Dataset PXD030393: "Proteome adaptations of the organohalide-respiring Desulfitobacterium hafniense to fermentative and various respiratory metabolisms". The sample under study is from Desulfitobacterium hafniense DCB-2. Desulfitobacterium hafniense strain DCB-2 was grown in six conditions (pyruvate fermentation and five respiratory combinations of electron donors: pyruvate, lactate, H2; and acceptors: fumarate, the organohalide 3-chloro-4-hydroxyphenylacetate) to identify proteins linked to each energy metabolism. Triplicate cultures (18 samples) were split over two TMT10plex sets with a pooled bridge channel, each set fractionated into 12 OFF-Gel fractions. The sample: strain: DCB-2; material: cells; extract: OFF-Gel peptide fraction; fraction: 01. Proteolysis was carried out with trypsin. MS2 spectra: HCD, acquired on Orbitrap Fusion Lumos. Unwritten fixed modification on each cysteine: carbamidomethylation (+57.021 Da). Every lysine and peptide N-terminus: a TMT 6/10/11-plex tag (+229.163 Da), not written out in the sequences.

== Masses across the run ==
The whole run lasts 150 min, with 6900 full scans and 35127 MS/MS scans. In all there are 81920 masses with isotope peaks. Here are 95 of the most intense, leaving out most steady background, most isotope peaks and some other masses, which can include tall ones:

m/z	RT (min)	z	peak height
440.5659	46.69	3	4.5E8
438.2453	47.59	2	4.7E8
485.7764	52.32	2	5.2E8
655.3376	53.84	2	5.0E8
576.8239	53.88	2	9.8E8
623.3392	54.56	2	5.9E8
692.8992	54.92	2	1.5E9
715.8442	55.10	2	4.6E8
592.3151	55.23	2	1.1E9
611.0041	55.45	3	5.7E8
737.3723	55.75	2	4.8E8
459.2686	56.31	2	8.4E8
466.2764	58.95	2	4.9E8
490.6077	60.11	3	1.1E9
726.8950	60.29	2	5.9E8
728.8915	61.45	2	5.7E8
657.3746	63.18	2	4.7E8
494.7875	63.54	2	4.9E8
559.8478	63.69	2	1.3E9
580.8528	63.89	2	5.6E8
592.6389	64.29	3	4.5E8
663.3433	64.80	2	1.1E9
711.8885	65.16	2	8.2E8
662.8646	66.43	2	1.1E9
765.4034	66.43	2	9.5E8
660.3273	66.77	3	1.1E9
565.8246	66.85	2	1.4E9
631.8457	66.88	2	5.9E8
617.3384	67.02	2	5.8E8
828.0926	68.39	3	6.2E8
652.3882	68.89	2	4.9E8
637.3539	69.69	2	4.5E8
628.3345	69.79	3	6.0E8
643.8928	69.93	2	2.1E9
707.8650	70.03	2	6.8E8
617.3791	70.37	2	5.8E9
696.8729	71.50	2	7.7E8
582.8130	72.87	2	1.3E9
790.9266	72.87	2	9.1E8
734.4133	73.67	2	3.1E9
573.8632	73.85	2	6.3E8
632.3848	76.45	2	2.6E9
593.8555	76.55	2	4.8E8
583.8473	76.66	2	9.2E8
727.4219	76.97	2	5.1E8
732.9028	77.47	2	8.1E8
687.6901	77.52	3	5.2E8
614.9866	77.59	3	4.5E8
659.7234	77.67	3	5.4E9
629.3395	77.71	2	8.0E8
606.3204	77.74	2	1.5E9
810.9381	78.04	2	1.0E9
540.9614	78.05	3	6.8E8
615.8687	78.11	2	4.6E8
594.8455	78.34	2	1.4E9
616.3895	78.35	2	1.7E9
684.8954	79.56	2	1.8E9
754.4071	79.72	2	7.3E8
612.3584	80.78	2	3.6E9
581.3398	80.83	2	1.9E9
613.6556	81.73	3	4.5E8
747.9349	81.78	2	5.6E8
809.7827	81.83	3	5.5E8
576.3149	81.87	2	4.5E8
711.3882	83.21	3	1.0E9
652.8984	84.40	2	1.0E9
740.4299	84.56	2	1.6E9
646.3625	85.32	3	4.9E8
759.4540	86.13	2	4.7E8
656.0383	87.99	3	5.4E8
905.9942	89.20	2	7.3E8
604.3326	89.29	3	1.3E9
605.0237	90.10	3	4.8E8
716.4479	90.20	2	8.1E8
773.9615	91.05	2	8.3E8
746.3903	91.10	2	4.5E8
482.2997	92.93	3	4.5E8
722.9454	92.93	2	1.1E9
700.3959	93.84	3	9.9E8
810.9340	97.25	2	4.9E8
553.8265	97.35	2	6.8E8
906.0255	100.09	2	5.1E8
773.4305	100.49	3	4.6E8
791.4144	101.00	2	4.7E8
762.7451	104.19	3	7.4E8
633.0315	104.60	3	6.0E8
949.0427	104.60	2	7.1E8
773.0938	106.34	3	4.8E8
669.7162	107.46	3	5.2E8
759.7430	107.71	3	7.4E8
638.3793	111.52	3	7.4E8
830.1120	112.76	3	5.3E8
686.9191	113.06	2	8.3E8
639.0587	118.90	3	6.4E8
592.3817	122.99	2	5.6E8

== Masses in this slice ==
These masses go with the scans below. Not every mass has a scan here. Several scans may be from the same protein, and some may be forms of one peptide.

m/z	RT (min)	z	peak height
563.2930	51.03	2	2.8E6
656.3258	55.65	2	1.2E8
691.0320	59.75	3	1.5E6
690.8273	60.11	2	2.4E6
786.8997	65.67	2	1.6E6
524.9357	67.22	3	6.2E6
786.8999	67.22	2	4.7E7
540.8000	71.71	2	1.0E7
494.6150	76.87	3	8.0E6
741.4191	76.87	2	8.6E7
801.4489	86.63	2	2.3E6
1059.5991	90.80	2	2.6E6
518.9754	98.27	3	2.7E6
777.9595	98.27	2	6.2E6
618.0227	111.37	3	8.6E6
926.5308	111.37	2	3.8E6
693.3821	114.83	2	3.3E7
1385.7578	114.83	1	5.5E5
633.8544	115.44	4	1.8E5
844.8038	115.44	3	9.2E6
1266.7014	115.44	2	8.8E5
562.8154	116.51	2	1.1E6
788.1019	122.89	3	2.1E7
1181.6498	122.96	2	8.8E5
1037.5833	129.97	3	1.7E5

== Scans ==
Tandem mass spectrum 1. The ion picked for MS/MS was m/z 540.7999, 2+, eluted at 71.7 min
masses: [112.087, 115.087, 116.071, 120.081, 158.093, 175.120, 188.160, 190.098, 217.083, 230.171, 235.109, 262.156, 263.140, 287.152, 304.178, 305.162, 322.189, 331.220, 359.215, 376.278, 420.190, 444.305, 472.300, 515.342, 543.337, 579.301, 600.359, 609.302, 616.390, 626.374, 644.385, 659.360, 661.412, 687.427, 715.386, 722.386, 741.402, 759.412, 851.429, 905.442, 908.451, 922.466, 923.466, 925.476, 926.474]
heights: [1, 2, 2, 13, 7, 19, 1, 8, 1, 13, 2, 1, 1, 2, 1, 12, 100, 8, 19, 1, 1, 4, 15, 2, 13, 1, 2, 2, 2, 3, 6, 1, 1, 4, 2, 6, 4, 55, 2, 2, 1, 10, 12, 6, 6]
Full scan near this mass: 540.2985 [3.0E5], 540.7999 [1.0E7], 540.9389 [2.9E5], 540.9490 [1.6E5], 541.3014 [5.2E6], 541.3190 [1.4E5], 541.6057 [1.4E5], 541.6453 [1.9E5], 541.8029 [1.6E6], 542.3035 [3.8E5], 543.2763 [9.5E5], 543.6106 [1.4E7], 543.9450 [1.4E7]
Sequence: ELATDFR
P(correct): 0.99
Source protein: Ribonuclease, Rne/Rng family (Dhaf_4339, B8FUS4)
Peaks accounted for: immonium R-NH3 = 112.09 | immonium F = 120.08 | y1-NH3 = 158.09 | y1 = 175.12 | internal TD = 217.08 | tag ion = 230.17 | y2-H2O = 304.18 | y2-NH3 = 305.16 | y2 = 322.19 | a1 = 331.22 | b1 = 359.22 | y3-NH3 = 420.19 | a2 = 444.31 | b2 = 472.30 | a3 = 515.34 | b3 = 543.34 | y5 = 609.30 | a4 = 616.39 | b4-H2O = 626.37 | b4 = 644.39 | y6 = 722.39 | b5-H2O = 741.40 | b5 = 759.41

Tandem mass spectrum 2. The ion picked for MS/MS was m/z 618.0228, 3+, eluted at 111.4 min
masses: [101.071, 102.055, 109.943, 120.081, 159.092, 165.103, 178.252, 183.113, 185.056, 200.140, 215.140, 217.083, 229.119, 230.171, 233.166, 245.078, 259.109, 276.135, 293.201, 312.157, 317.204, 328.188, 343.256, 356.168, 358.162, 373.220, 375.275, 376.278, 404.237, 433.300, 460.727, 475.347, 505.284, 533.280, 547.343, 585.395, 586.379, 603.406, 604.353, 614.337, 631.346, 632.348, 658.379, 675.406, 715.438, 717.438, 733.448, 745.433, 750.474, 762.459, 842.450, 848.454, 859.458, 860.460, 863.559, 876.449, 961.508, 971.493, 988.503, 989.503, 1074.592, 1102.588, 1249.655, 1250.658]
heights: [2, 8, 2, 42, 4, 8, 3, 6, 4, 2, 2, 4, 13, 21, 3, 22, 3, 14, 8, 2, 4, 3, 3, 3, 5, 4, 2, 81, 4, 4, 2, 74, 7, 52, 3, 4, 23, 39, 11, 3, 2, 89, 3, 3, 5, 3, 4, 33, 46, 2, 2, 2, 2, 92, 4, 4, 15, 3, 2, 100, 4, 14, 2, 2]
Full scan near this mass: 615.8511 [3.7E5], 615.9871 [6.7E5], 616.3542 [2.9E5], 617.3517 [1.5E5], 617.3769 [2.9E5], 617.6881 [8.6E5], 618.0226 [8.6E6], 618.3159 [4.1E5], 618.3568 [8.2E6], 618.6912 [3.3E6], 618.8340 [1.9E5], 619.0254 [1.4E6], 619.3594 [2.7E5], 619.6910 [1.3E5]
Sequence: SSEVIDEIFQVK
P(correct): 0.99
Source protein: cysteine synthase (Dhaf_1149, B8G0Z3)
Peaks accounted for: immonium Q = 101.07 | immonium E = 102.06 | immonium F = 120.08 | internal SE = 217.08 | internal EV = 229.12 | tag ion = 230.17 | internal DE = 245.08 | internal FQ = 276.14 | b1 = 317.20 | internal VID = 328.19 | internal IDE = 358.16 | y1 = 376.28 | b2 = 404.24 | y2 = 475.35 | a3 = 505.28 | b3 = 533.28 | y3-H2O = 585.40 | y3-NH3 = 586.38 | y3 = 603.41 | a4 = 604.35 | b4-H2O = 614.34 | b4 = 632.35 | a5 = 717.44 | y4-NH3 = 733.45 | b5 = 745.43 | y4 = 750.47 | b6-H2O = 842.45 | b6 = 860.46 | y5 = 863.56 | a7 = 961.51 | b7-H2O = 971.49 | b7 = 989.50 | a8 = 1074.59 | b8 = 1102.59 | b9 = 1249.66 | b9+i = 1250.66

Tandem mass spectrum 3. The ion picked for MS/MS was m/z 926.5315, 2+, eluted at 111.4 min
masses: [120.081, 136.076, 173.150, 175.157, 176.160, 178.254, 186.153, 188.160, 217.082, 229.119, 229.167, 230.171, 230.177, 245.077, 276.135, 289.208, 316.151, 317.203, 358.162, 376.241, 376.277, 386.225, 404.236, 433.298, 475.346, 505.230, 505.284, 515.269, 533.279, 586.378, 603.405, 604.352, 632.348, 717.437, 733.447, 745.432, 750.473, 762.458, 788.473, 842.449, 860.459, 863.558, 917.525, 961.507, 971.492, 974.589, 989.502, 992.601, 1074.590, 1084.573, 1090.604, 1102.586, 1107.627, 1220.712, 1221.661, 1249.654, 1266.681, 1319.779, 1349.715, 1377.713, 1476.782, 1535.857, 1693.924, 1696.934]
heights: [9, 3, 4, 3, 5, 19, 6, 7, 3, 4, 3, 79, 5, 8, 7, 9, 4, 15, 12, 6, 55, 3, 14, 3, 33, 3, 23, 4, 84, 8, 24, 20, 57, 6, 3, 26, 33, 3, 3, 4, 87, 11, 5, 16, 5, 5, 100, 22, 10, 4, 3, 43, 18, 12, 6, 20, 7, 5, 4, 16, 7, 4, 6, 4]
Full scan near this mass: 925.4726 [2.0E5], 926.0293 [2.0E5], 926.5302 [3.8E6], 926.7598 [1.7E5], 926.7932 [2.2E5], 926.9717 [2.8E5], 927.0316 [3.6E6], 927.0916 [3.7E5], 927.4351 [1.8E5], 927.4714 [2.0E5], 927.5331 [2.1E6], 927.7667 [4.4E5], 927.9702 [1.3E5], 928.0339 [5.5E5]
The same neutral mass as scan 2, in a different charge state and at about the same time. The peaks in common include that scan's b7, b8, b9, y1, y2, y3, y4 and y5.
Sequence: SSEVIDEIFQVK
P(correct): 0.99
Source protein: cysteine synthase (Dhaf_1149, B8G0Z3)
Peaks accounted for: immonium F = 120.08 | internal SE = 217.08 | internal EV = 229.12 | tag ion = 230.17 | internal DE = 245.08 | internal FQ = 276.14 | a1 = 289.21 | internal SEV = 316.15 | b1 = 317.20 | internal IDE = 358.16 | a2 = 376.24 | y1 = 376.28 | b2-H2O = 386.23 | b2 = 404.24 | y2 = 475.35 | internal DEIF = 505.23 | a3 = 505.28 | b3-H2O = 515.27 | b3 = 533.28 | y3-NH3 = 586.38 | y3 = 603.41 | a4 = 604.35 | b4 = 632.35 | a5 = 717.44 | y4-NH3 = 733.45 | b5 = 745.43 | y4 = 750.47 | b6-H2O = 842.45 | b6 = 860.46 | y5 = 863.56 | precursor-H2O(2+) = 917.53 | a7 = 961.51 | b7-H2O = 971.49 | y6-H2O = 974.59 | b7 = 989.50 | y6 = 992.60 | a8 = 1074.59 | b8-H2O = 1084.57 | y7-NH3 = 1090.60 | b8 = 1102.59 | y7 = 1107.63 | y8 = 1220.71 | a9 = 1221.66 | b9 = 1249.65 | y9 = 1319.78 | a10 = 1349.72 | b10 = 1377.71 | b11 = 1476.78 | y11 = 1535.86

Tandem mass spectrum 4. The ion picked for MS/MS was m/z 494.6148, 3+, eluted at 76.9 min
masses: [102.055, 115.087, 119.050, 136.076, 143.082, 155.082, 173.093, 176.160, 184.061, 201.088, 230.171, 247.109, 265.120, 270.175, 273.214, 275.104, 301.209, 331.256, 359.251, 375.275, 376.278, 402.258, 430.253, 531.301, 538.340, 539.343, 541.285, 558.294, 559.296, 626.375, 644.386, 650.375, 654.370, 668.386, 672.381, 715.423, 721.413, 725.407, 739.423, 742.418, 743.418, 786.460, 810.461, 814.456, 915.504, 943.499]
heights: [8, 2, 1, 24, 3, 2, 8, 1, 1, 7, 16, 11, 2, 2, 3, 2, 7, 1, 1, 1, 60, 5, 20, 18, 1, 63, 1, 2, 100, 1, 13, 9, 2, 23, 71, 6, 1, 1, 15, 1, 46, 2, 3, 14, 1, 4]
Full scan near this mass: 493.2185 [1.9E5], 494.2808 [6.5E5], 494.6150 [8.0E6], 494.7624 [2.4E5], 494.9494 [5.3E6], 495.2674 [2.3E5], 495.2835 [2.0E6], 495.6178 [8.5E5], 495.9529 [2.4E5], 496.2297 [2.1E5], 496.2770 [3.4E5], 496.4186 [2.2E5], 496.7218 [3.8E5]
Sequence: AEELAAEYK
P(correct): 0.99
Source protein: cysteine synthase (Dhaf_1149, B8G0Z3)
Peaks accounted for: immonium E = 102.06 | internal AA-CO = 115.09 | immonium Y = 136.08 | internal AA = 143.08 | internal AE-CO = 173.09 | internal AE = 201.09 | tag ion = 230.17 | y2(2+) = 270.18 | a1 = 273.21 | b1 = 301.21 | y1-NH3 = 359.25 | y1 = 376.28 | a2 = 402.26 | b2 = 430.25 | a3 = 531.30 | y2 = 539.34 | b3-H2O = 541.29 | b3 = 559.30 | a4 = 644.39 | y3-H2O = 650.38 | b4-H2O = 654.37 | y3 = 668.39 | b4 = 672.38 | a5 = 715.42 | y4-H2O = 721.41 | b5-H2O = 725.41 | y4 = 739.42 | b5 = 743.42 | a6 = 786.46 | y5 = 810.46 | b6 = 814.46 | a7 = 915.50 | b7 = 943.50

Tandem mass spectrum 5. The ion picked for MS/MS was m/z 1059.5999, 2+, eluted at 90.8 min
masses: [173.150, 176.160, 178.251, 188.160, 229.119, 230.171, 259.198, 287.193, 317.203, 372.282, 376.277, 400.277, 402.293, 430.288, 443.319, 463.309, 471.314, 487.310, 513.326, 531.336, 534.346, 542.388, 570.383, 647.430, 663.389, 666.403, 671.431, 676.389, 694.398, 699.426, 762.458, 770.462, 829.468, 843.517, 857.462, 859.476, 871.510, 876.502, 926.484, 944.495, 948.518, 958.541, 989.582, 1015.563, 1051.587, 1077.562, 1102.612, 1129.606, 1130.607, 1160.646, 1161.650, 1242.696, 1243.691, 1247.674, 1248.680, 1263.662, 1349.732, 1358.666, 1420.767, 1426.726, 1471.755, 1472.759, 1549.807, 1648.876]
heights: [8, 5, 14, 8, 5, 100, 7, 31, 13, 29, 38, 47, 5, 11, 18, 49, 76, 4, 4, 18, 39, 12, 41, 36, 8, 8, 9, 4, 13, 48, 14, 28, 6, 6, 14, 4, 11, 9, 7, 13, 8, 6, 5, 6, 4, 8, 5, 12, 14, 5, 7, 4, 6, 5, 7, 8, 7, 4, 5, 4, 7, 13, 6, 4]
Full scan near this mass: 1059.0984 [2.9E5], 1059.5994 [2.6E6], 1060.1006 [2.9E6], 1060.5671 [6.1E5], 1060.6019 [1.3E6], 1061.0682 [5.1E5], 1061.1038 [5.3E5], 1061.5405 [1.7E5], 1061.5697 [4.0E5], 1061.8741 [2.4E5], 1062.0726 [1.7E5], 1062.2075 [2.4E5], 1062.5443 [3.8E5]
Sequence: GLAVEATSGNLNDLASK
P(correct): 0.99
Source protein: Large ribosomal subunit protein bL9 (rplI, B8G0I9)
Peaks accounted for: internal VE = 229.12 | tag ion = 230.17 | a1 = 259.20 | b1 = 287.19 | a2 = 372.28 | y1 = 376.28 | b2 = 400.28 | a3 = 443.32 | y2 = 463.31 | b3 = 471.31 | y3 = 534.35 | a4 = 542.39 | b4 = 570.38 | y4 = 647.43 | a5 = 671.43 | b5 = 699.43 | y5 = 762.46 | b6 = 770.46 | a7 = 843.52 | y6-NH3 = 859.48 | b7 = 871.51 | y6 = 876.50 | b8 = 958.54 | y7 = 989.58 | b9 = 1015.56 | b10 = 1129.61 | b10+i = 1130.61 | y9 = 1160.65 | y9+i = 1161.65 | b11 = 1242.70 | b11+i = 1243.69 | y10 = 1247.67 | y10+i = 1248.68 | b13 = 1471.76

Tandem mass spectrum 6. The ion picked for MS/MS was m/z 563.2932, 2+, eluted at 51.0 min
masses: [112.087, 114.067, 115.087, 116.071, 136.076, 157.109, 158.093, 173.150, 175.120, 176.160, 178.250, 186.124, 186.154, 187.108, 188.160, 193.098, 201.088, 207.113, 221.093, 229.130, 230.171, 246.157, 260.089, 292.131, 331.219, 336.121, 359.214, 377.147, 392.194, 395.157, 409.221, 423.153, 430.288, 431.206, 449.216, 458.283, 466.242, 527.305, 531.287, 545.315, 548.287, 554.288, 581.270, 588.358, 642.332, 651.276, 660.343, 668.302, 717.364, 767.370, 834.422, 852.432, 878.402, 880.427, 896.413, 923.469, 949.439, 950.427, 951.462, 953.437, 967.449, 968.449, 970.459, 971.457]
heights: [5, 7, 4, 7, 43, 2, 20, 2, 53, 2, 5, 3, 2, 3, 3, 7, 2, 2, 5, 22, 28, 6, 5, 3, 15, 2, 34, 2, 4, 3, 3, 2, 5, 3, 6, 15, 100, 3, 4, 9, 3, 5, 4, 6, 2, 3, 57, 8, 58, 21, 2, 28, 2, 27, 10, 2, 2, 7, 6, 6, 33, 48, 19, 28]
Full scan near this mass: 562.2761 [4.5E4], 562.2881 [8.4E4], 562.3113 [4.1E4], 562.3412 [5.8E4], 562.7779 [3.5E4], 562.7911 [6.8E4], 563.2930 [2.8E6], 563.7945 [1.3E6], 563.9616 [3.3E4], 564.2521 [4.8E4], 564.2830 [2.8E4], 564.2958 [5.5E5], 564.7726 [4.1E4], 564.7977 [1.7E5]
Sequence: EVSDGYAR
P(correct): 0.99
Source protein: Large ribosomal subunit protein bL9 (rplI, B8G0I9)
Peaks accounted for: immonium R-NH3 = 112.09 | immonium Y = 136.08 | y1-H2O = 157.11 | y1-NH3 = 158.09 | y1 = 175.12 | internal VS = 187.11 | internal GY-CO = 193.10 | internal GY = 221.09 | y2-NH3 = 229.13 | tag ion = 230.17 | y2 = 246.16 | internal SDG = 260.09 | internal GYA = 292.13 | a1 = 331.22 | internal DGY = 336.12 | b1 = 359.21 | y3-NH3 = 392.19 | y3 = 409.22 | internal SDGY = 423.15 | a2 = 430.29 | y4-NH3 = 449.22 | b2 = 458.28 | y4 = 466.24 | b3-H2O = 527.31 | b3 = 545.32 | precursor-H2O(2+) = 554.29 | y5 = 581.27 | b4-H2O = 642.33 | y6-NH3 = 651.28 | b4 = 660.34 | y6 = 668.30 | b5 = 717.36 | y7 = 767.37 | a6 = 852.43 | b6 = 880.43 | a7 = 923.47 | b7 = 951.46

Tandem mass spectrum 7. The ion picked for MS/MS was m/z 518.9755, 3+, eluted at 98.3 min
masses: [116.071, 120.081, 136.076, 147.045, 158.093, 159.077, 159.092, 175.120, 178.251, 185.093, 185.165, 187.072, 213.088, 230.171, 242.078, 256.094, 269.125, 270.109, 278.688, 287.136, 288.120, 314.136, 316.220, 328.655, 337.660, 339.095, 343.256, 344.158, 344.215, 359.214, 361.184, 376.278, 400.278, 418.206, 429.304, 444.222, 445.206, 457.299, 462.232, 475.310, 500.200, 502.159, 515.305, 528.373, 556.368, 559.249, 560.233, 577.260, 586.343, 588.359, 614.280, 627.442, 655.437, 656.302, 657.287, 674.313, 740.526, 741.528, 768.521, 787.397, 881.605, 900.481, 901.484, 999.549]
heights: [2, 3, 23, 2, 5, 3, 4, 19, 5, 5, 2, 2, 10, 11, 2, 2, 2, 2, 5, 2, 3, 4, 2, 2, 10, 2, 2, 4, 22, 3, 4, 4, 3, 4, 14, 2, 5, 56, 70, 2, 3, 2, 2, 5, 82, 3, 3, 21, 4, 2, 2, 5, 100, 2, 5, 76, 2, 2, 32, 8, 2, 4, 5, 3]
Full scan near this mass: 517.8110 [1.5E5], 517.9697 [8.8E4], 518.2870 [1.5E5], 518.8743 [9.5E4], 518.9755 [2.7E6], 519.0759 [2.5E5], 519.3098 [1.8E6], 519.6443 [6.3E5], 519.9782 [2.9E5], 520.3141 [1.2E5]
Sequence: NIVVLLPDTGER
P(correct): 0.99
Source protein: cysteine synthase (Dhaf_1149, B8G0Z3)
Peaks accounted for: y1-NH3 = 158.09 | internal TG = 159.08 | y1 = 175.12 | internal PD-CO = 185.09 | internal GE = 187.07 | internal PD = 213.09 | tag ion = 230.17 | internal TGE-H2O = 270.11 | y2-NH3 = 287.14 | internal TGE = 288.12 | internal PDT = 314.14 | a1 = 316.22 | y6-H2O(2+) = 328.66 | y6(2+) = 337.66 | y3-NH3 = 344.16 | b1 = 344.22 | y3 = 361.18 | a2 = 429.30 | y4-H2O = 444.22 | y4-NH3 = 445.21 | b2 = 457.30 | y4 = 462.23 | internal PDTGE = 500.20 | a3 = 528.37 | b3 = 556.37 | y5-H2O = 559.25 | y5-NH3 = 560.23 | y5 = 577.26 | a4 = 627.44 | b4 = 655.44 | y6-H2O = 656.30 | y6-NH3 = 657.29 | y6 = 674.31 | a5 = 740.53 | b5 = 768.52 | y7 = 787.40 | b6 = 881.61 | y8 = 900.48 | y8+i = 901.48 | y9 = 999.55

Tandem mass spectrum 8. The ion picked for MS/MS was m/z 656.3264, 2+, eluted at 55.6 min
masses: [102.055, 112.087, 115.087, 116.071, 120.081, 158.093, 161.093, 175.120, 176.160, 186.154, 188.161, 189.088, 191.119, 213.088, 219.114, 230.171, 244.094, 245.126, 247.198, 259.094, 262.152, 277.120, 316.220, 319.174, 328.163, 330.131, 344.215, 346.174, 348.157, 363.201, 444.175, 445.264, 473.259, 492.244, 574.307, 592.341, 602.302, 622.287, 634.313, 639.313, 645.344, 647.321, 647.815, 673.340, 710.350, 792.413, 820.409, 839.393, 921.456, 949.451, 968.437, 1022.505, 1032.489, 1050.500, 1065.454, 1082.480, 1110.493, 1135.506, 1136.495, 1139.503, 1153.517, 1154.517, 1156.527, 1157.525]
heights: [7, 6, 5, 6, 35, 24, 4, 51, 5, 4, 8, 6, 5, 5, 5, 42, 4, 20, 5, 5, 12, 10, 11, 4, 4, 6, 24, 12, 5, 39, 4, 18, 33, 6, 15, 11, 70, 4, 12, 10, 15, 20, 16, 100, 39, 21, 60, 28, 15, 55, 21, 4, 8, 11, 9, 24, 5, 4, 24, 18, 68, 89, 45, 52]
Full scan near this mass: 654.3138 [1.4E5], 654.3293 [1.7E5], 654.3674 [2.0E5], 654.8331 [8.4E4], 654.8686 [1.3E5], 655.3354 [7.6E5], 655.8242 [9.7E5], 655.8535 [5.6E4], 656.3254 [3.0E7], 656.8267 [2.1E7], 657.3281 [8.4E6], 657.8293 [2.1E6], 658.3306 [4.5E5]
Sequence: NEEAFETSR
P(correct): 0.99
Source protein: cysteine synthase (Dhaf_1149, B8G0Z3)
Peaks accounted for: immonium E = 102.06 | immonium R-NH3 = 112.09 | immonium F = 120.08 | y1-NH3 = 158.09 | internal TS-CO = 161.09 | y1 = 175.12 | internal TS = 189.09 | internal AF-CO = 191.12 | internal AF = 219.11 | tag ion = 230.17 | y2-NH3 = 245.13 | internal EE = 259.09 | y2 = 262.15 | internal FE = 277.12 | a1 = 316.22 | internal EEA = 330.13 | b1 = 344.22 | y3-NH3 = 346.17 | internal EAF = 348.16 | y3 = 363.20 | a2 = 445.26 | b2 = 473.26 | y4 = 492.24 | a3 = 574.31 | b3 = 602.30 | y5-NH3 = 622.29 | y5 = 639.31 | a4 = 645.34 | precursor-H2O(2+) = 647.32 | precursor-NH3(2+) = 647.82 | b4 = 673.34 | y6 = 710.35 | a5 = 792.41 | b5 = 820.41 | y7 = 839.39 | a6 = 921.46 | b6 = 949.45 | y8 = 968.44 | a7 = 1022.51 | b7-H2O = 1032.49 | b7 = 1050.50

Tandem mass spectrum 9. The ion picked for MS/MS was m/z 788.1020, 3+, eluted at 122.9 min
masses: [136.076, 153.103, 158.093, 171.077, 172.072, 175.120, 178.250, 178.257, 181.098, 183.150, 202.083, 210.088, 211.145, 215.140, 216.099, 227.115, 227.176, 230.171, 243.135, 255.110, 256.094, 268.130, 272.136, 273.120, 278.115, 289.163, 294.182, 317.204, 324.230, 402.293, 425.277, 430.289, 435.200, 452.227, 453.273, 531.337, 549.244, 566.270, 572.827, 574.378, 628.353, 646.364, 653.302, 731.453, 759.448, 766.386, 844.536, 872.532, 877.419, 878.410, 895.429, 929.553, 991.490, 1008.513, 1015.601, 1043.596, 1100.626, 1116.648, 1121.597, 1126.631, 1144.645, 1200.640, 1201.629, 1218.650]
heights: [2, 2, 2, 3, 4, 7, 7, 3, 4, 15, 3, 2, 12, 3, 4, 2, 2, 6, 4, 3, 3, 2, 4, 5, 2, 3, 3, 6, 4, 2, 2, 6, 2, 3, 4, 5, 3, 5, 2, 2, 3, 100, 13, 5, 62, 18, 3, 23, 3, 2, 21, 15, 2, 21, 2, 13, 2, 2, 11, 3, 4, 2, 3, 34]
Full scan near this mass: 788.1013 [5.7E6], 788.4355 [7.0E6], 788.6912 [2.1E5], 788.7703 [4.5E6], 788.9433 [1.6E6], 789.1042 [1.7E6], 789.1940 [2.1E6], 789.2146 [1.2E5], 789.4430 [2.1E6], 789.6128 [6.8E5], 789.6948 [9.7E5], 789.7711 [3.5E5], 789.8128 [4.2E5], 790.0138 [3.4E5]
Sequence: SLTDLIGNTPLLELSNYNR
P(correct): 0.99
Source protein: cysteine synthase (Dhaf_1149, B8G0Z3)
Peaks accounted for: immonium Y = 136.08 | y1-NH3 = 158.09 | internal GN = 172.07 | y1 = 175.12 | internal PL-CO = 183.15 | internal SN = 202.08 | internal PL = 211.15 | internal LT = 215.14 | internal NT = 216.10 | internal LI = 227.18 | tag ion = 230.17 | internal LE = 243.14 | internal GNT-H2O = 255.11 | y2-NH3 = 272.14 | internal GNT = 273.12 | internal NY = 278.12 | y2 = 289.16 | b1 = 317.20 | internal PLL = 324.23 | a2 = 402.29 | internal TPLL = 425.28 | b2 = 430.29 | y3-NH3 = 435.20 | y3 = 452.23 | internal PLLE = 453.27 | b3 = 531.34 | y4-NH3 = 549.24 | y4 = 566.27 | b4-H2O = 628.35 | b4 = 646.36 | y5 = 653.30 | a5 = 731.45 | b5 = 759.45 | y6 = 766.39 | a6 = 844.54 | b6 = 872.53 | y7-H2O = 877.42 | y7-NH3 = 878.41 | y7 = 895.43 | b7 = 929.55 | y8-NH3 = 991.49 | y8 = 1008.51 | a8 = 1015.60 | b8 = 1043.60 | a9 = 1116.65 | y9 = 1121.60 | b9-H2O = 1126.63 | b9 = 1144.65 | y10-H2O = 1200.64 | y10-NH3 = 1201.63 | y10 = 1218.65

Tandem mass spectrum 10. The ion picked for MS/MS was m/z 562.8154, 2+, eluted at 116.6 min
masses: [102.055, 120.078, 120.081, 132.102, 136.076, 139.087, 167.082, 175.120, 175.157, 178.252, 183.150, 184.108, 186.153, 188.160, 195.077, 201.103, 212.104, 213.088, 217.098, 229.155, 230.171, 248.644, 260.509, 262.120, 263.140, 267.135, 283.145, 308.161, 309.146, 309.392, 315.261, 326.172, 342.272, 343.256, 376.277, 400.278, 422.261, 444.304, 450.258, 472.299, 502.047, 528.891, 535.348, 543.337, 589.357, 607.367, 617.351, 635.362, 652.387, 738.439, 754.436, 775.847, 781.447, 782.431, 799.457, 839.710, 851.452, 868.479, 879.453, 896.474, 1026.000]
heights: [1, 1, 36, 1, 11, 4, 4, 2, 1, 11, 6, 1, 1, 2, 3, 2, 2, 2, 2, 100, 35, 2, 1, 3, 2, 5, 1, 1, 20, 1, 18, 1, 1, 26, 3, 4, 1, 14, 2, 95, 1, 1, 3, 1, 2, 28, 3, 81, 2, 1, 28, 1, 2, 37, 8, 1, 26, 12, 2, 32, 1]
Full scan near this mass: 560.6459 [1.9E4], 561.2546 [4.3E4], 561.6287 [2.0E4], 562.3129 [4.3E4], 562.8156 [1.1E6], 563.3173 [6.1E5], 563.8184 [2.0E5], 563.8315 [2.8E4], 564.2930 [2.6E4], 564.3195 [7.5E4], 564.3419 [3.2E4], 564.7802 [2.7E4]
Sequence: LEYFNPL
P(correct): 0.98
Source protein: cysteine synthase (Dhaf_1149, B8G0Z3)
Peaks accounted for: immonium E = 102.06 | immonium F = 120.08 | y1 = 132.10 | immonium Y = 136.08 | internal NP-CO = 184.11 | internal NP = 212.10 | y2 = 229.16 | tag ion = 230.17 | internal FN = 262.12 | a1 = 315.26 | y3-NH3 = 326.17 | b1 = 343.26 | a2 = 444.30 | b2 = 472.30 | a3 = 607.37 | b3-H2O = 617.35 | b3 = 635.36 | a4 = 754.44 | b4 = 782.43 | a5 = 868.48 | b5-NH3 = 879.45 | b5 = 896.47

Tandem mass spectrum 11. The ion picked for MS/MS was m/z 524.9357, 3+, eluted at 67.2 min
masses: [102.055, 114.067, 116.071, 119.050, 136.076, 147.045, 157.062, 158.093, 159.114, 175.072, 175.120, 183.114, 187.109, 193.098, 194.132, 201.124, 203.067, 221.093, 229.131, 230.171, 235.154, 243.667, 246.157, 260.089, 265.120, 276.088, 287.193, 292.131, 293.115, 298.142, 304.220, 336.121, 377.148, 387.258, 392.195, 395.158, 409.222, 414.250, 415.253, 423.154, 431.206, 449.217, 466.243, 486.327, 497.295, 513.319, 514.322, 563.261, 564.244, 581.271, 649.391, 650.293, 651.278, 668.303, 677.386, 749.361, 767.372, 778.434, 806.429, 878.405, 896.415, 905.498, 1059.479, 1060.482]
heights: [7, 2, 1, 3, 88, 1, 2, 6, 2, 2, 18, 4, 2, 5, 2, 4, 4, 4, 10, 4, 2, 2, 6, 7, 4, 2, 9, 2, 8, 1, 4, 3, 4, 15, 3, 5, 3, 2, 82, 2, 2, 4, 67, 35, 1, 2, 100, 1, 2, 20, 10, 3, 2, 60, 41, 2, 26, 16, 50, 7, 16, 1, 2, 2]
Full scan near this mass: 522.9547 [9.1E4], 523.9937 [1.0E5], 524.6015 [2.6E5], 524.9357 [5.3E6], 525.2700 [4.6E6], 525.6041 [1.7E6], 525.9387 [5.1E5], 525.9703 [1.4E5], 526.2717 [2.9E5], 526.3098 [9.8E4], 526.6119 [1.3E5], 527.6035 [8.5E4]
Against scan 6, the neutral mass is about 447.21 Da heavier. The peaks in common include that scan's y1, y2, y3, y4, y5, y6 and y7. Moved by the same mass: that scan's b1 to 806.43 (b5 here), b2 to 905.50 (b6 here).
Sequence: GQVYEVSDGYAR
P(correct): 0.99
Source protein: Large ribosomal subunit protein bL9 (rplI, B8G0I9)
Peaks accounted for: immonium E = 102.06 | immonium Y = 136.08 | y1-NH3 = 158.09 | internal VS-CO = 159.11 | internal SD-CO = 175.07 | y1 = 175.12 | internal VS = 187.11 | internal GY-CO = 193.10 | internal SD = 203.07 | internal GY = 221.09 | y2-NH3 = 229.13 | tag ion = 230.17 | y2 = 246.16 | internal SDG = 260.09 | internal YE-CO = 265.12 | b1 = 287.19 | internal GYA = 292.13 | internal YE = 293.12 | internal DGY = 336.12 | a2 = 387.26 | y3-NH3 = 392.20 | y3 = 409.22 | b2 = 415.25 | internal SDGY = 423.15 | y4-NH3 = 449.22 | y4 = 466.24 | a3 = 486.33 | b3-NH3 = 497.30 | b3 = 514.32 | y5-H2O = 563.26 | y5-NH3 = 564.24 | y5 = 581.27 | a4 = 649.39 | y6-H2O = 650.29 | y6-NH3 = 651.28 | y6 = 668.30 | b4 = 677.39 | y7-H2O = 749.36 | y7 = 767.37 | a5 = 778.43 | b5 = 806.43 | y8-H2O = 878.41 | y8 = 896.42 | b6 = 905.50 | y9 = 1059.48 | y9+i = 1060.48

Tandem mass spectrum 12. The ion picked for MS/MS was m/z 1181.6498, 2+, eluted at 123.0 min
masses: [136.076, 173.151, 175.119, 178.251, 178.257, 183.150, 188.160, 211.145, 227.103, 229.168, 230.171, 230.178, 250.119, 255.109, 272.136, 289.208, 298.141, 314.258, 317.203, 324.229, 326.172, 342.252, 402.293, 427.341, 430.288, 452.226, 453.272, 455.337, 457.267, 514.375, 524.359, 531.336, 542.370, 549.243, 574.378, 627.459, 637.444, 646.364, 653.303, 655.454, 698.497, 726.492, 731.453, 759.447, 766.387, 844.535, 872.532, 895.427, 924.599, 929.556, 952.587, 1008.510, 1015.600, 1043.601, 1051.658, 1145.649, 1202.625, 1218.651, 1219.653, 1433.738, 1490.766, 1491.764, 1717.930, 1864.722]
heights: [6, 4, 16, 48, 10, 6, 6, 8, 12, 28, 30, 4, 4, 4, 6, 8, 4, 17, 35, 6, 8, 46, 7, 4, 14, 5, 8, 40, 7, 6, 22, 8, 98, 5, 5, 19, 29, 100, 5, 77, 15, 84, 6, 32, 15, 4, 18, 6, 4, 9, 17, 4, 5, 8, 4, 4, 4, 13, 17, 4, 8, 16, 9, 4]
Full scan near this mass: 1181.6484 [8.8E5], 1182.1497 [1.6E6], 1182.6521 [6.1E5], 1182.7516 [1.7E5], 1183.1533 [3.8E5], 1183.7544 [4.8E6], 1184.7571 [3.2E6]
Same neutral mass as scan 9, at another charge and at about the same time. Recurring here: scan 9's b8, y1, y3, y5, y6, y7, y8 and y10.
Sequence: SLTDLIGNTPLLELSNYNR
P(correct): 0.99
Source protein: cysteine synthase (Dhaf_1149, B8G0Z3)
Peaks accounted for: immonium Y = 136.08 | y1 = 175.12 | tag ion = 230.17 | y2-NH3 = 272.14 | a1 = 289.21 | b1 = 317.20 | internal PLL = 324.23 | a2 = 402.29 | b2 = 430.29 | y3 = 452.23 | internal PLLE = 453.27 | b3 = 531.34 | y4-NH3 = 549.24 | b4 = 646.36 | y5 = 653.30 | a5 = 731.45 | b5 = 759.45 | y6 = 766.39 | a6 = 844.54 | b6 = 872.53 | y7 = 895.43 | b7 = 929.56 | y8 = 1008.51 | a8 = 1015.60 | b8 = 1043.60 | y10 = 1218.65 | y10+i = 1219.65 | y12 = 1433.74 | y13 = 1490.77

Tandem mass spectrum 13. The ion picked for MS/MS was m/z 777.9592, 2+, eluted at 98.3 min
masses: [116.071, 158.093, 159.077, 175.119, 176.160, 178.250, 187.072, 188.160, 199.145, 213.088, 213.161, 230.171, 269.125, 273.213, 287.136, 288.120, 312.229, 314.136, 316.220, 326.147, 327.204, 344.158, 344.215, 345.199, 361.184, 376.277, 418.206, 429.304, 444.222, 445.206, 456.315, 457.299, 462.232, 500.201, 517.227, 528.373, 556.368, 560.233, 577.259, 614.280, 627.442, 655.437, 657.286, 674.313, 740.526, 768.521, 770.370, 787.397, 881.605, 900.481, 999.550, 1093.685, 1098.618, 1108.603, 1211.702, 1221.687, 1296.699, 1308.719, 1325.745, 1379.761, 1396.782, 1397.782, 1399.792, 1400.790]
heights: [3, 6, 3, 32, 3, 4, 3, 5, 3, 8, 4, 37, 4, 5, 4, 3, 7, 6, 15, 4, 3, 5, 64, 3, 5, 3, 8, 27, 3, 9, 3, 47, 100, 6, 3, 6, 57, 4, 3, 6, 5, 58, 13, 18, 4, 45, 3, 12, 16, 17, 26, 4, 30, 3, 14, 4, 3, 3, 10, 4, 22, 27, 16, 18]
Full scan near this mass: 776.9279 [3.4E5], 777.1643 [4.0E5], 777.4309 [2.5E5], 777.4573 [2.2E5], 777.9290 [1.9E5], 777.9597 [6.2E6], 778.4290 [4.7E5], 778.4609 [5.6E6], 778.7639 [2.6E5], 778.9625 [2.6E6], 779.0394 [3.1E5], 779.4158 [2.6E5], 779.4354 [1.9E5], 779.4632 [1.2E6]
Same neutral mass as scan 7, in a different charge state and at about the same time. Recurring here: that scan's y1, y3, y4, y5, y6, y7, y8 and y9.
Sequence: NIVVLLPDTGER
P(correct): 0.99
Source protein: cysteine synthase (Dhaf_1149, B8G0Z3)
Peaks accounted for: y1-NH3 = 158.09 | internal TG = 159.08 | y1 = 175.12 | internal GE = 187.07 | internal VV = 199.15 | internal PD = 213.09 | internal IV = 213.16 | tag ion = 230.17 | y2-NH3 = 287.14 | internal TGE = 288.12 | internal IVV = 312.23 | internal PDT = 314.14 | a1 = 316.22 | y3-NH3 = 344.16 | b1 = 344.22 | y3 = 361.18 | a2 = 429.30 | y4-H2O = 444.22 | y4-NH3 = 445.21 | b2 = 457.30 | y4 = 462.23 | internal PDTGE = 500.20 | a3 = 528.37 | b3 = 556.37 | y5-NH3 = 560.23 | y5 = 577.26 | a4 = 627.44 | b4 = 655.44 | y6-NH3 = 657.29 | y6 = 674.31 | a5 = 740.53 | b5 = 768.52 | y7-NH3 = 770.37 | y7 = 787.40 | b6 = 881.61 | y8 = 900.48 | y9 = 999.55 | b8 = 1093.69 | y10 = 1098.62 | y11 = 1211.70

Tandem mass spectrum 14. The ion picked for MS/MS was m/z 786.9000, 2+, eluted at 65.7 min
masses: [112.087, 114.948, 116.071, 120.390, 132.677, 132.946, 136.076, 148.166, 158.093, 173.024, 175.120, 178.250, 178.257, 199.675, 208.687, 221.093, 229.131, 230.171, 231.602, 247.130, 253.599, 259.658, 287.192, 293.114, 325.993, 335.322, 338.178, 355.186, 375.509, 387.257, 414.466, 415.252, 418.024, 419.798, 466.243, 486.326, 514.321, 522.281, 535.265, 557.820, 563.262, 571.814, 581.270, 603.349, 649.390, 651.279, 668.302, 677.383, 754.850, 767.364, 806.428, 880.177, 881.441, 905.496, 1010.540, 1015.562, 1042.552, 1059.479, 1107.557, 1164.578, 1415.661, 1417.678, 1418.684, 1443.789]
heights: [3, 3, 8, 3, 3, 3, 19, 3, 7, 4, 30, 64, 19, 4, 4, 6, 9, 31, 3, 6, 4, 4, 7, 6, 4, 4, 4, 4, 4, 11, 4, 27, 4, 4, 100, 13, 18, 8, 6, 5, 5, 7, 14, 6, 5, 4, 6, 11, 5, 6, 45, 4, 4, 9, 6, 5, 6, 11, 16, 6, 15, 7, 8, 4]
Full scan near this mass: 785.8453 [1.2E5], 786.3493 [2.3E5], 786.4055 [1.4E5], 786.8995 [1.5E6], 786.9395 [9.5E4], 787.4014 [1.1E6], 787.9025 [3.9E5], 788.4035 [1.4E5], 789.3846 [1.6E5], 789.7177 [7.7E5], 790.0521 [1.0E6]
Same neutral mass as scan 11, in a different charge state, but 2 min earlier. Recurring here: that scan's b5, b6, y1, y4, y5, y6, y7 and y9.
Sequence: GQVYEVSDGYAR
P(correct): 0.99
Source protein: Large ribosomal subunit protein bL9 (rplI, B8G0I9)
Peaks accounted for: immonium R-NH3 = 112.09 | immonium Y = 136.08 | y1-NH3 = 158.09 | y1 = 175.12 | internal GY = 221.09 | y2-NH3 = 229.13 | tag ion = 230.17 | b1 = 287.19 | internal YE = 293.11 | a2 = 387.26 | b2 = 415.25 | y4 = 466.24 | a3 = 486.33 | b3 = 514.32 | y5-H2O = 563.26 | y5 = 581.27 | a4 = 649.39 | y6-NH3 = 651.28 | y6 = 668.30 | b4 = 677.38 | y7 = 767.36 | b5 = 806.43 | b6 = 905.50 | y9 = 1059.48 | b8 = 1107.56 | b9 = 1164.58

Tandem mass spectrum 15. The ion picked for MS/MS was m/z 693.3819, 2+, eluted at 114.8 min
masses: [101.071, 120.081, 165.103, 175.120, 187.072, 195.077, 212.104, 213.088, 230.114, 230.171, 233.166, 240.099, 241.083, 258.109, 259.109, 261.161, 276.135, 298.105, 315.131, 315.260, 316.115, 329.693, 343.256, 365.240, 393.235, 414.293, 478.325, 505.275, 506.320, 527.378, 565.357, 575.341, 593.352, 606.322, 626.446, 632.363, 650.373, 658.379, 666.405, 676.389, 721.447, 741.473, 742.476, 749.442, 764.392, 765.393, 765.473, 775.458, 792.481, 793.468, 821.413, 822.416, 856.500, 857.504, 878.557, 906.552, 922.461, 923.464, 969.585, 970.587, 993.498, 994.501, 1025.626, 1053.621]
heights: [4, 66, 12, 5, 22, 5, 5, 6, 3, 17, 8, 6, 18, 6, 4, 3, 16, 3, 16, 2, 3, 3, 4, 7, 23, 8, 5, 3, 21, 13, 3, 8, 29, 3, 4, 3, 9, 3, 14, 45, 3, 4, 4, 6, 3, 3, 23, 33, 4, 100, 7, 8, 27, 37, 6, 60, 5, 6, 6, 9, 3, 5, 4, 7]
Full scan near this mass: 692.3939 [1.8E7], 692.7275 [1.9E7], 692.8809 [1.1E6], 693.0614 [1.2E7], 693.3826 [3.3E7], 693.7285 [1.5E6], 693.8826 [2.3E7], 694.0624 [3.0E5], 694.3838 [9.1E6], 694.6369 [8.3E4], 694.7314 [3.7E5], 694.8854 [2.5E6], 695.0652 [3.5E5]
Sequence: YLSTVLFQEG
P(correct): 0.98
Source protein: cysteine synthase (Dhaf_1149, B8G0Z3)
Peaks accounted for: immonium Q = 101.07 | immonium F = 120.08 | y2-H2O = 187.07 | internal QE-CO = 230.11 | tag ion = 230.17 | internal LF-CO = 233.17 | internal QE-H2O = 240.10 | internal QE = 258.11 | internal LF = 261.16 | internal FQ = 276.14 | y3-H2O = 315.13 | y3-NH3 = 316.12 | a1 = 365.24 | b1 = 393.24 | a2 = 478.33 | b2 = 506.32 | a3 = 565.36 | b3-H2O = 575.34 | b3 = 593.35 | b4-H2O = 676.39 | a5 = 765.47 | b5-H2O = 775.46 | b5 = 793.47 | a6 = 878.56 | b6 = 906.55 | a7 = 1025.63 | b7 = 1053.62

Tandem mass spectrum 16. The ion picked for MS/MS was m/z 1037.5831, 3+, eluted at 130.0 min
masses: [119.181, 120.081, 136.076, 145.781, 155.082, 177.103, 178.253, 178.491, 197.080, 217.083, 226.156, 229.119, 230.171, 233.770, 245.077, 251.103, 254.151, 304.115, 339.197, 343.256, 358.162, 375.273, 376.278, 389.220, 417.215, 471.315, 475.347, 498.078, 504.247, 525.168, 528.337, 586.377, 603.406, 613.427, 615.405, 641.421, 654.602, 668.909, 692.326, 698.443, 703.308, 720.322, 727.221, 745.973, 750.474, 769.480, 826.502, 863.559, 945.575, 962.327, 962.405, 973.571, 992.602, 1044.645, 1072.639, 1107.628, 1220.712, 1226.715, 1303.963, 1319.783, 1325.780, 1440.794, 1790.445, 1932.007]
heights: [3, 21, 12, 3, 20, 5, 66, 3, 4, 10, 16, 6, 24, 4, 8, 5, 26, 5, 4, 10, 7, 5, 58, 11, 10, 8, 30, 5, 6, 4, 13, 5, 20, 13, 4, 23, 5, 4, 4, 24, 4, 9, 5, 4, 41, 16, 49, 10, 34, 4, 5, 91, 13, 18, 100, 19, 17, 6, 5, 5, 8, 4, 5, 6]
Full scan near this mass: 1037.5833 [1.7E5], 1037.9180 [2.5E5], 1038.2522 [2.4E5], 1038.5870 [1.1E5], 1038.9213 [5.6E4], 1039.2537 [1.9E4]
Against scan 3, this peptide measures about 1258.68 Da heavier. Shared peaks include scan 3's y2, y3, y4, y5, y6, y7, y8 and y9.
Sequence: IQGIGAGFVPGVYSSEVIDEIFQVK
P(correct): 0.99
Source protein: cysteine synthase (Dhaf_1149, B8G0Z3)
Peaks accounted for: immonium F = 120.08 | immonium Y = 136.08 | internal PG = 155.08 | internal SE = 217.08 | internal EV = 229.12 | tag ion = 230.17 | internal DE = 245.08 | internal YS = 251.10 | internal VPG = 254.15 | internal SSE = 304.12 | b1 = 343.26 | internal IDE = 358.16 | y1 = 376.28 | internal IFQ = 389.22 | internal PGVY = 417.22 | b2 = 471.32 | y2 = 475.35 | internal PGVYS = 504.25 | b3 = 528.34 | y3-NH3 = 586.38 | y3 = 603.41 | a4 = 613.43 | b4 = 641.42 | b5 = 698.44 | y4 = 750.47 | b6 = 769.48 | b7 = 826.50 | y5 = 863.56 | a8 = 945.58 | b8 = 973.57 | y6 = 992.60 | a9 = 1044.65 | b9 = 1072.64 | y7 = 1107.63 | y8 = 1220.71 | b11 = 1226.72 | y9 = 1319.78 | b12 = 1325.78

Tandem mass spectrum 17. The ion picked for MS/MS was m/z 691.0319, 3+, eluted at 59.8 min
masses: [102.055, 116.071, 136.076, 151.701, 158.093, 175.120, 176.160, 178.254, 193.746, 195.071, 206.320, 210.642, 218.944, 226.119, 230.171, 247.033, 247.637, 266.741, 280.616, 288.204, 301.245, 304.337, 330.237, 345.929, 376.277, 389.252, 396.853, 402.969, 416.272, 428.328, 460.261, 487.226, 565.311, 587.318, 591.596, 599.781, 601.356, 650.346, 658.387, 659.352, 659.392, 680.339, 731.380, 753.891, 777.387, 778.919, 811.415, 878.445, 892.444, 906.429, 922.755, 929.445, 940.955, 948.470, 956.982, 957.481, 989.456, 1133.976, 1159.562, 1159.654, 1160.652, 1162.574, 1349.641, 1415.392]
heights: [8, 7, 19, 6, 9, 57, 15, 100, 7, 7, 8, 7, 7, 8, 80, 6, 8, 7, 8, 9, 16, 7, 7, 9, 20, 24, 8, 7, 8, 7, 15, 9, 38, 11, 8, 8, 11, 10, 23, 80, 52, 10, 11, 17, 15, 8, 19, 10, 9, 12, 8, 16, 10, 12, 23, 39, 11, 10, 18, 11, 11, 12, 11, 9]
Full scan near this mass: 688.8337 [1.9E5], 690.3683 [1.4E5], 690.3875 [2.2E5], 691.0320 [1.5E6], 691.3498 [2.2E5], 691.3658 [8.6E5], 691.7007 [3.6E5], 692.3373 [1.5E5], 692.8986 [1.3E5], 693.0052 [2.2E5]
Sequence: TESTEEQKDNYIR
P(correct): 0.90
Source protein: Heat shock protein Hsp20 (Dhaf_1695, B8FPS7)
Peaks accounted for: immonium E = 102.06 | immonium Y = 136.08 | y1-NH3 = 158.09 | y1 = 175.12 | tag ion = 230.17 | y2 = 288.20 | b2 = 460.26 | y4 = 565.31 | y5 = 680.34 | b9(2+) = 753.89 | b5 = 777.39 | b11(2+) = 892.44 | b6 = 906.43

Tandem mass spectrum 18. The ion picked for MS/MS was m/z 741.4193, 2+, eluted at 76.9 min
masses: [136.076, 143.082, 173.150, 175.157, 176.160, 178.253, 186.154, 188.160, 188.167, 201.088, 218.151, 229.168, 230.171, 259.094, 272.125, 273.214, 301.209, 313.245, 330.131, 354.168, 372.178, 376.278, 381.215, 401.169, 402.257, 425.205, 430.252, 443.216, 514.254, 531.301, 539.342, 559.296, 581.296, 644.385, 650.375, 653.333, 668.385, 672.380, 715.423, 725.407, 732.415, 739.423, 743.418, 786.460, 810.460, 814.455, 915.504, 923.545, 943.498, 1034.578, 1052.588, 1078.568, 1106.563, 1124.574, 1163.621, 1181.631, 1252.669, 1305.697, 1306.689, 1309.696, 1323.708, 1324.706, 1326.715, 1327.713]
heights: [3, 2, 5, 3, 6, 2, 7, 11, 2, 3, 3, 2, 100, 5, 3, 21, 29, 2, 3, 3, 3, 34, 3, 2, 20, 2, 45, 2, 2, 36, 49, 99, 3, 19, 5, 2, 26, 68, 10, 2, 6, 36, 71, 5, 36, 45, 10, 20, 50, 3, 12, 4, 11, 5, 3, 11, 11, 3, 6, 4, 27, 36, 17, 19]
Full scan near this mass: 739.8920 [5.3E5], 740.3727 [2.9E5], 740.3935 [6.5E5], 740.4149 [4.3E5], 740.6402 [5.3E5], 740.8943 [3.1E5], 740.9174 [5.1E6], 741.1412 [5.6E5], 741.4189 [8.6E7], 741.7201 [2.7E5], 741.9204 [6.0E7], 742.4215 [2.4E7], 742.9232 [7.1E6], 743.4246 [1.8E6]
The same neutral mass as scan 4, in a different charge state and at about the same time. Shared peaks include scan 4's b5, b6, b7, y1, y2, y3, y4 and y5.
Sequence: AEELAAEYK
P(correct): 0.99
Source protein: cysteine synthase (Dhaf_1149, B8G0Z3)
Peaks accounted for: immonium Y = 136.08 | internal AA = 143.08 | internal AE = 201.09 | tag ion = 230.17 | internal EE = 259.09 | internal AAE = 272.13 | a1 = 273.21 | b1 = 301.21 | internal EEL-H2O = 354.17 | internal EEL = 372.18 | y1 = 376.28 | a2 = 402.26 | b2 = 430.25 | internal EELA = 443.22 | a3 = 531.30 | y2 = 539.34 | b3 = 559.30 | a4 = 644.39 | y3-H2O = 650.38 | y3 = 668.39 | b4 = 672.38 | a5 = 715.42 | b5-H2O = 725.41 | precursor-H2O(2+) = 732.42 | y4 = 739.42 | b5 = 743.42 | a6 = 786.46 | y5 = 810.46 | b6 = 814.46 | a7 = 915.50 | y6 = 923.55 | b7 = 943.50 | y7-H2O = 1034.58 | y7 = 1052.59 | a8 = 1078.57 | b8 = 1106.56 | y8-H2O = 1163.62 | y8 = 1181.63

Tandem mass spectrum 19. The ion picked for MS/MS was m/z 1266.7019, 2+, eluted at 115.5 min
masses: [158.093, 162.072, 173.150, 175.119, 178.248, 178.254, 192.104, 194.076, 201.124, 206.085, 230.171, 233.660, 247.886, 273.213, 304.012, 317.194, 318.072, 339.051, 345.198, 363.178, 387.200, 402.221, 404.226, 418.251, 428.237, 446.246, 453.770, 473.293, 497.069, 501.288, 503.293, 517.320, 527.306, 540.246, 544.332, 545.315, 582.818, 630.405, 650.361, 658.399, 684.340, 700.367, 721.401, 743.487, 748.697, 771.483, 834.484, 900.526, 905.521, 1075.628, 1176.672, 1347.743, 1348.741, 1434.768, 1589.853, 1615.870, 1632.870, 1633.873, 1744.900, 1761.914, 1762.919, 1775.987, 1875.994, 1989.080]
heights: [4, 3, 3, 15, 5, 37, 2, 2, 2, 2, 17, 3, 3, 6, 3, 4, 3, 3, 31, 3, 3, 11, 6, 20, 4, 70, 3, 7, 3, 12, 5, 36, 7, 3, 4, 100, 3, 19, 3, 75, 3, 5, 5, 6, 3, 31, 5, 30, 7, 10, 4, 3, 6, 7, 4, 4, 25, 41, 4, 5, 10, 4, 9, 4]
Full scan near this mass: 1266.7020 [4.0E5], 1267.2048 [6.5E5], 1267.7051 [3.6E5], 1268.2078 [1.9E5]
Sequence: DTVIIEPTSGNTGIALAFVSAAR
P(correct): 0.99
Source protein: cysteine synthase (Dhaf_1149, B8G0Z3)
Peaks accounted for: y1-NH3 = 158.09 | y1 = 175.12 | internal TV = 201.12 | tag ion = 230.17 | y3 = 317.19 | b1 = 345.20 | y4-NH3 = 387.20 | y4 = 404.23 | a2 = 418.25 | b2-H2O = 428.24 | b2 = 446.25 | y5 = 503.29 | a3 = 517.32 | b3-H2O = 527.31 | b3 = 545.32 | a4 = 630.41 | y6 = 650.36 | b4 = 658.40 | y7 = 721.40 | a5 = 743.49 | b5 = 771.48 | y8 = 834.48 | b6 = 900.53 | y9 = 905.52 | y11 = 1075.63 | y12 = 1176.67 | y14 = 1347.74 | y15 = 1434.77 | y17 = 1632.87 | y17+i = 1633.87 | y18-NH3 = 1744.90 | y18 = 1761.91 | y18+i = 1762.92

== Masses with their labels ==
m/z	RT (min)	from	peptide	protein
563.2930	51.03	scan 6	EVSDGYAR	rplI
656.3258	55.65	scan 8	NEEAFETSR	cysteine synthase (B8G0Z3)
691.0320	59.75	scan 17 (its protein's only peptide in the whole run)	TESTEEQKDNYIR	Heat shock protein Hsp20 (B8FPS7) (rests on one peptide)
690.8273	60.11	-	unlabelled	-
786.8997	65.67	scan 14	GQVYEVSDGYAR	rplI
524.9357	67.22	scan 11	GQVYEVSDGYAR	rplI
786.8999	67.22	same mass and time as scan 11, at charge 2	GQVYEVSDGYAR	rplI
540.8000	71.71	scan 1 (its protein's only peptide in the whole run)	ELATDFR	Ribonuclease, Rne/Rng family (B8FUS4) (rests on one peptide)
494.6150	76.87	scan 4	AEELAAEYK	cysteine synthase (B8G0Z3)
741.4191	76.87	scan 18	AEELAAEYK	cysteine synthase (B8G0Z3)
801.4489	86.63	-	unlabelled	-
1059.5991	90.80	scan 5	GLAVEATSGNLNDLASK	rplI
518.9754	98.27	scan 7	NIVVLLPDTGER	cysteine synthase (B8G0Z3)
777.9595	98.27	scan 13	NIVVLLPDTGER	cysteine synthase (B8G0Z3)
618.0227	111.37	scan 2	SSEVIDEIFQVK	cysteine synthase (B8G0Z3)
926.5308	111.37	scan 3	SSEVIDEIFQVK	cysteine synthase (B8G0Z3)
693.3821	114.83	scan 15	YLSTVLFQEG	cysteine synthase (B8G0Z3)
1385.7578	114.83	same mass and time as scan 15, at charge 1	YLSTVLFQEG	cysteine synthase (B8G0Z3)
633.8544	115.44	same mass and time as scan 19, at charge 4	DTVIIEPTSGNTGIALAFVSAAR	cysteine synthase (B8G0Z3)
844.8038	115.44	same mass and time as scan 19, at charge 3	DTVIIEPTSGNTGIALAFVSAAR	cysteine synthase (B8G0Z3)
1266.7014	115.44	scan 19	DTVIIEPTSGNTGIALAFVSAAR	cysteine synthase (B8G0Z3)
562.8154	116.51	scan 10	LEYFNPL	cysteine synthase (B8G0Z3)
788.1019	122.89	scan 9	SLTDLIGNTPLLELSNYNR	cysteine synthase (B8G0Z3)
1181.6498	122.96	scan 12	SLTDLIGNTPLLELSNYNR	cysteine synthase (B8G0Z3)
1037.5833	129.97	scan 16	IQGIGAGFVPGVYSSEVIDEIFQVK	cysteine synthase (B8G0Z3)

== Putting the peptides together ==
- Scans 2, 3, 4, 7, 8, 9, 10, 12, 13, 15, 16, 18 and 19: 9 peptides of cysteine synthase (Dhaf_1149, B8G0Z3). These scans cover residues 7-25, 37-43, 67-89, 132-140, 223-256 and 290-311 of its 311 residues.
- Scans 5, 6, 11 and 14: 3 peptides of Large ribosomal subunit protein bL9 (rplI, B8G0I9). These scans cover residues 16-27 and 34-50 of its 148 residues.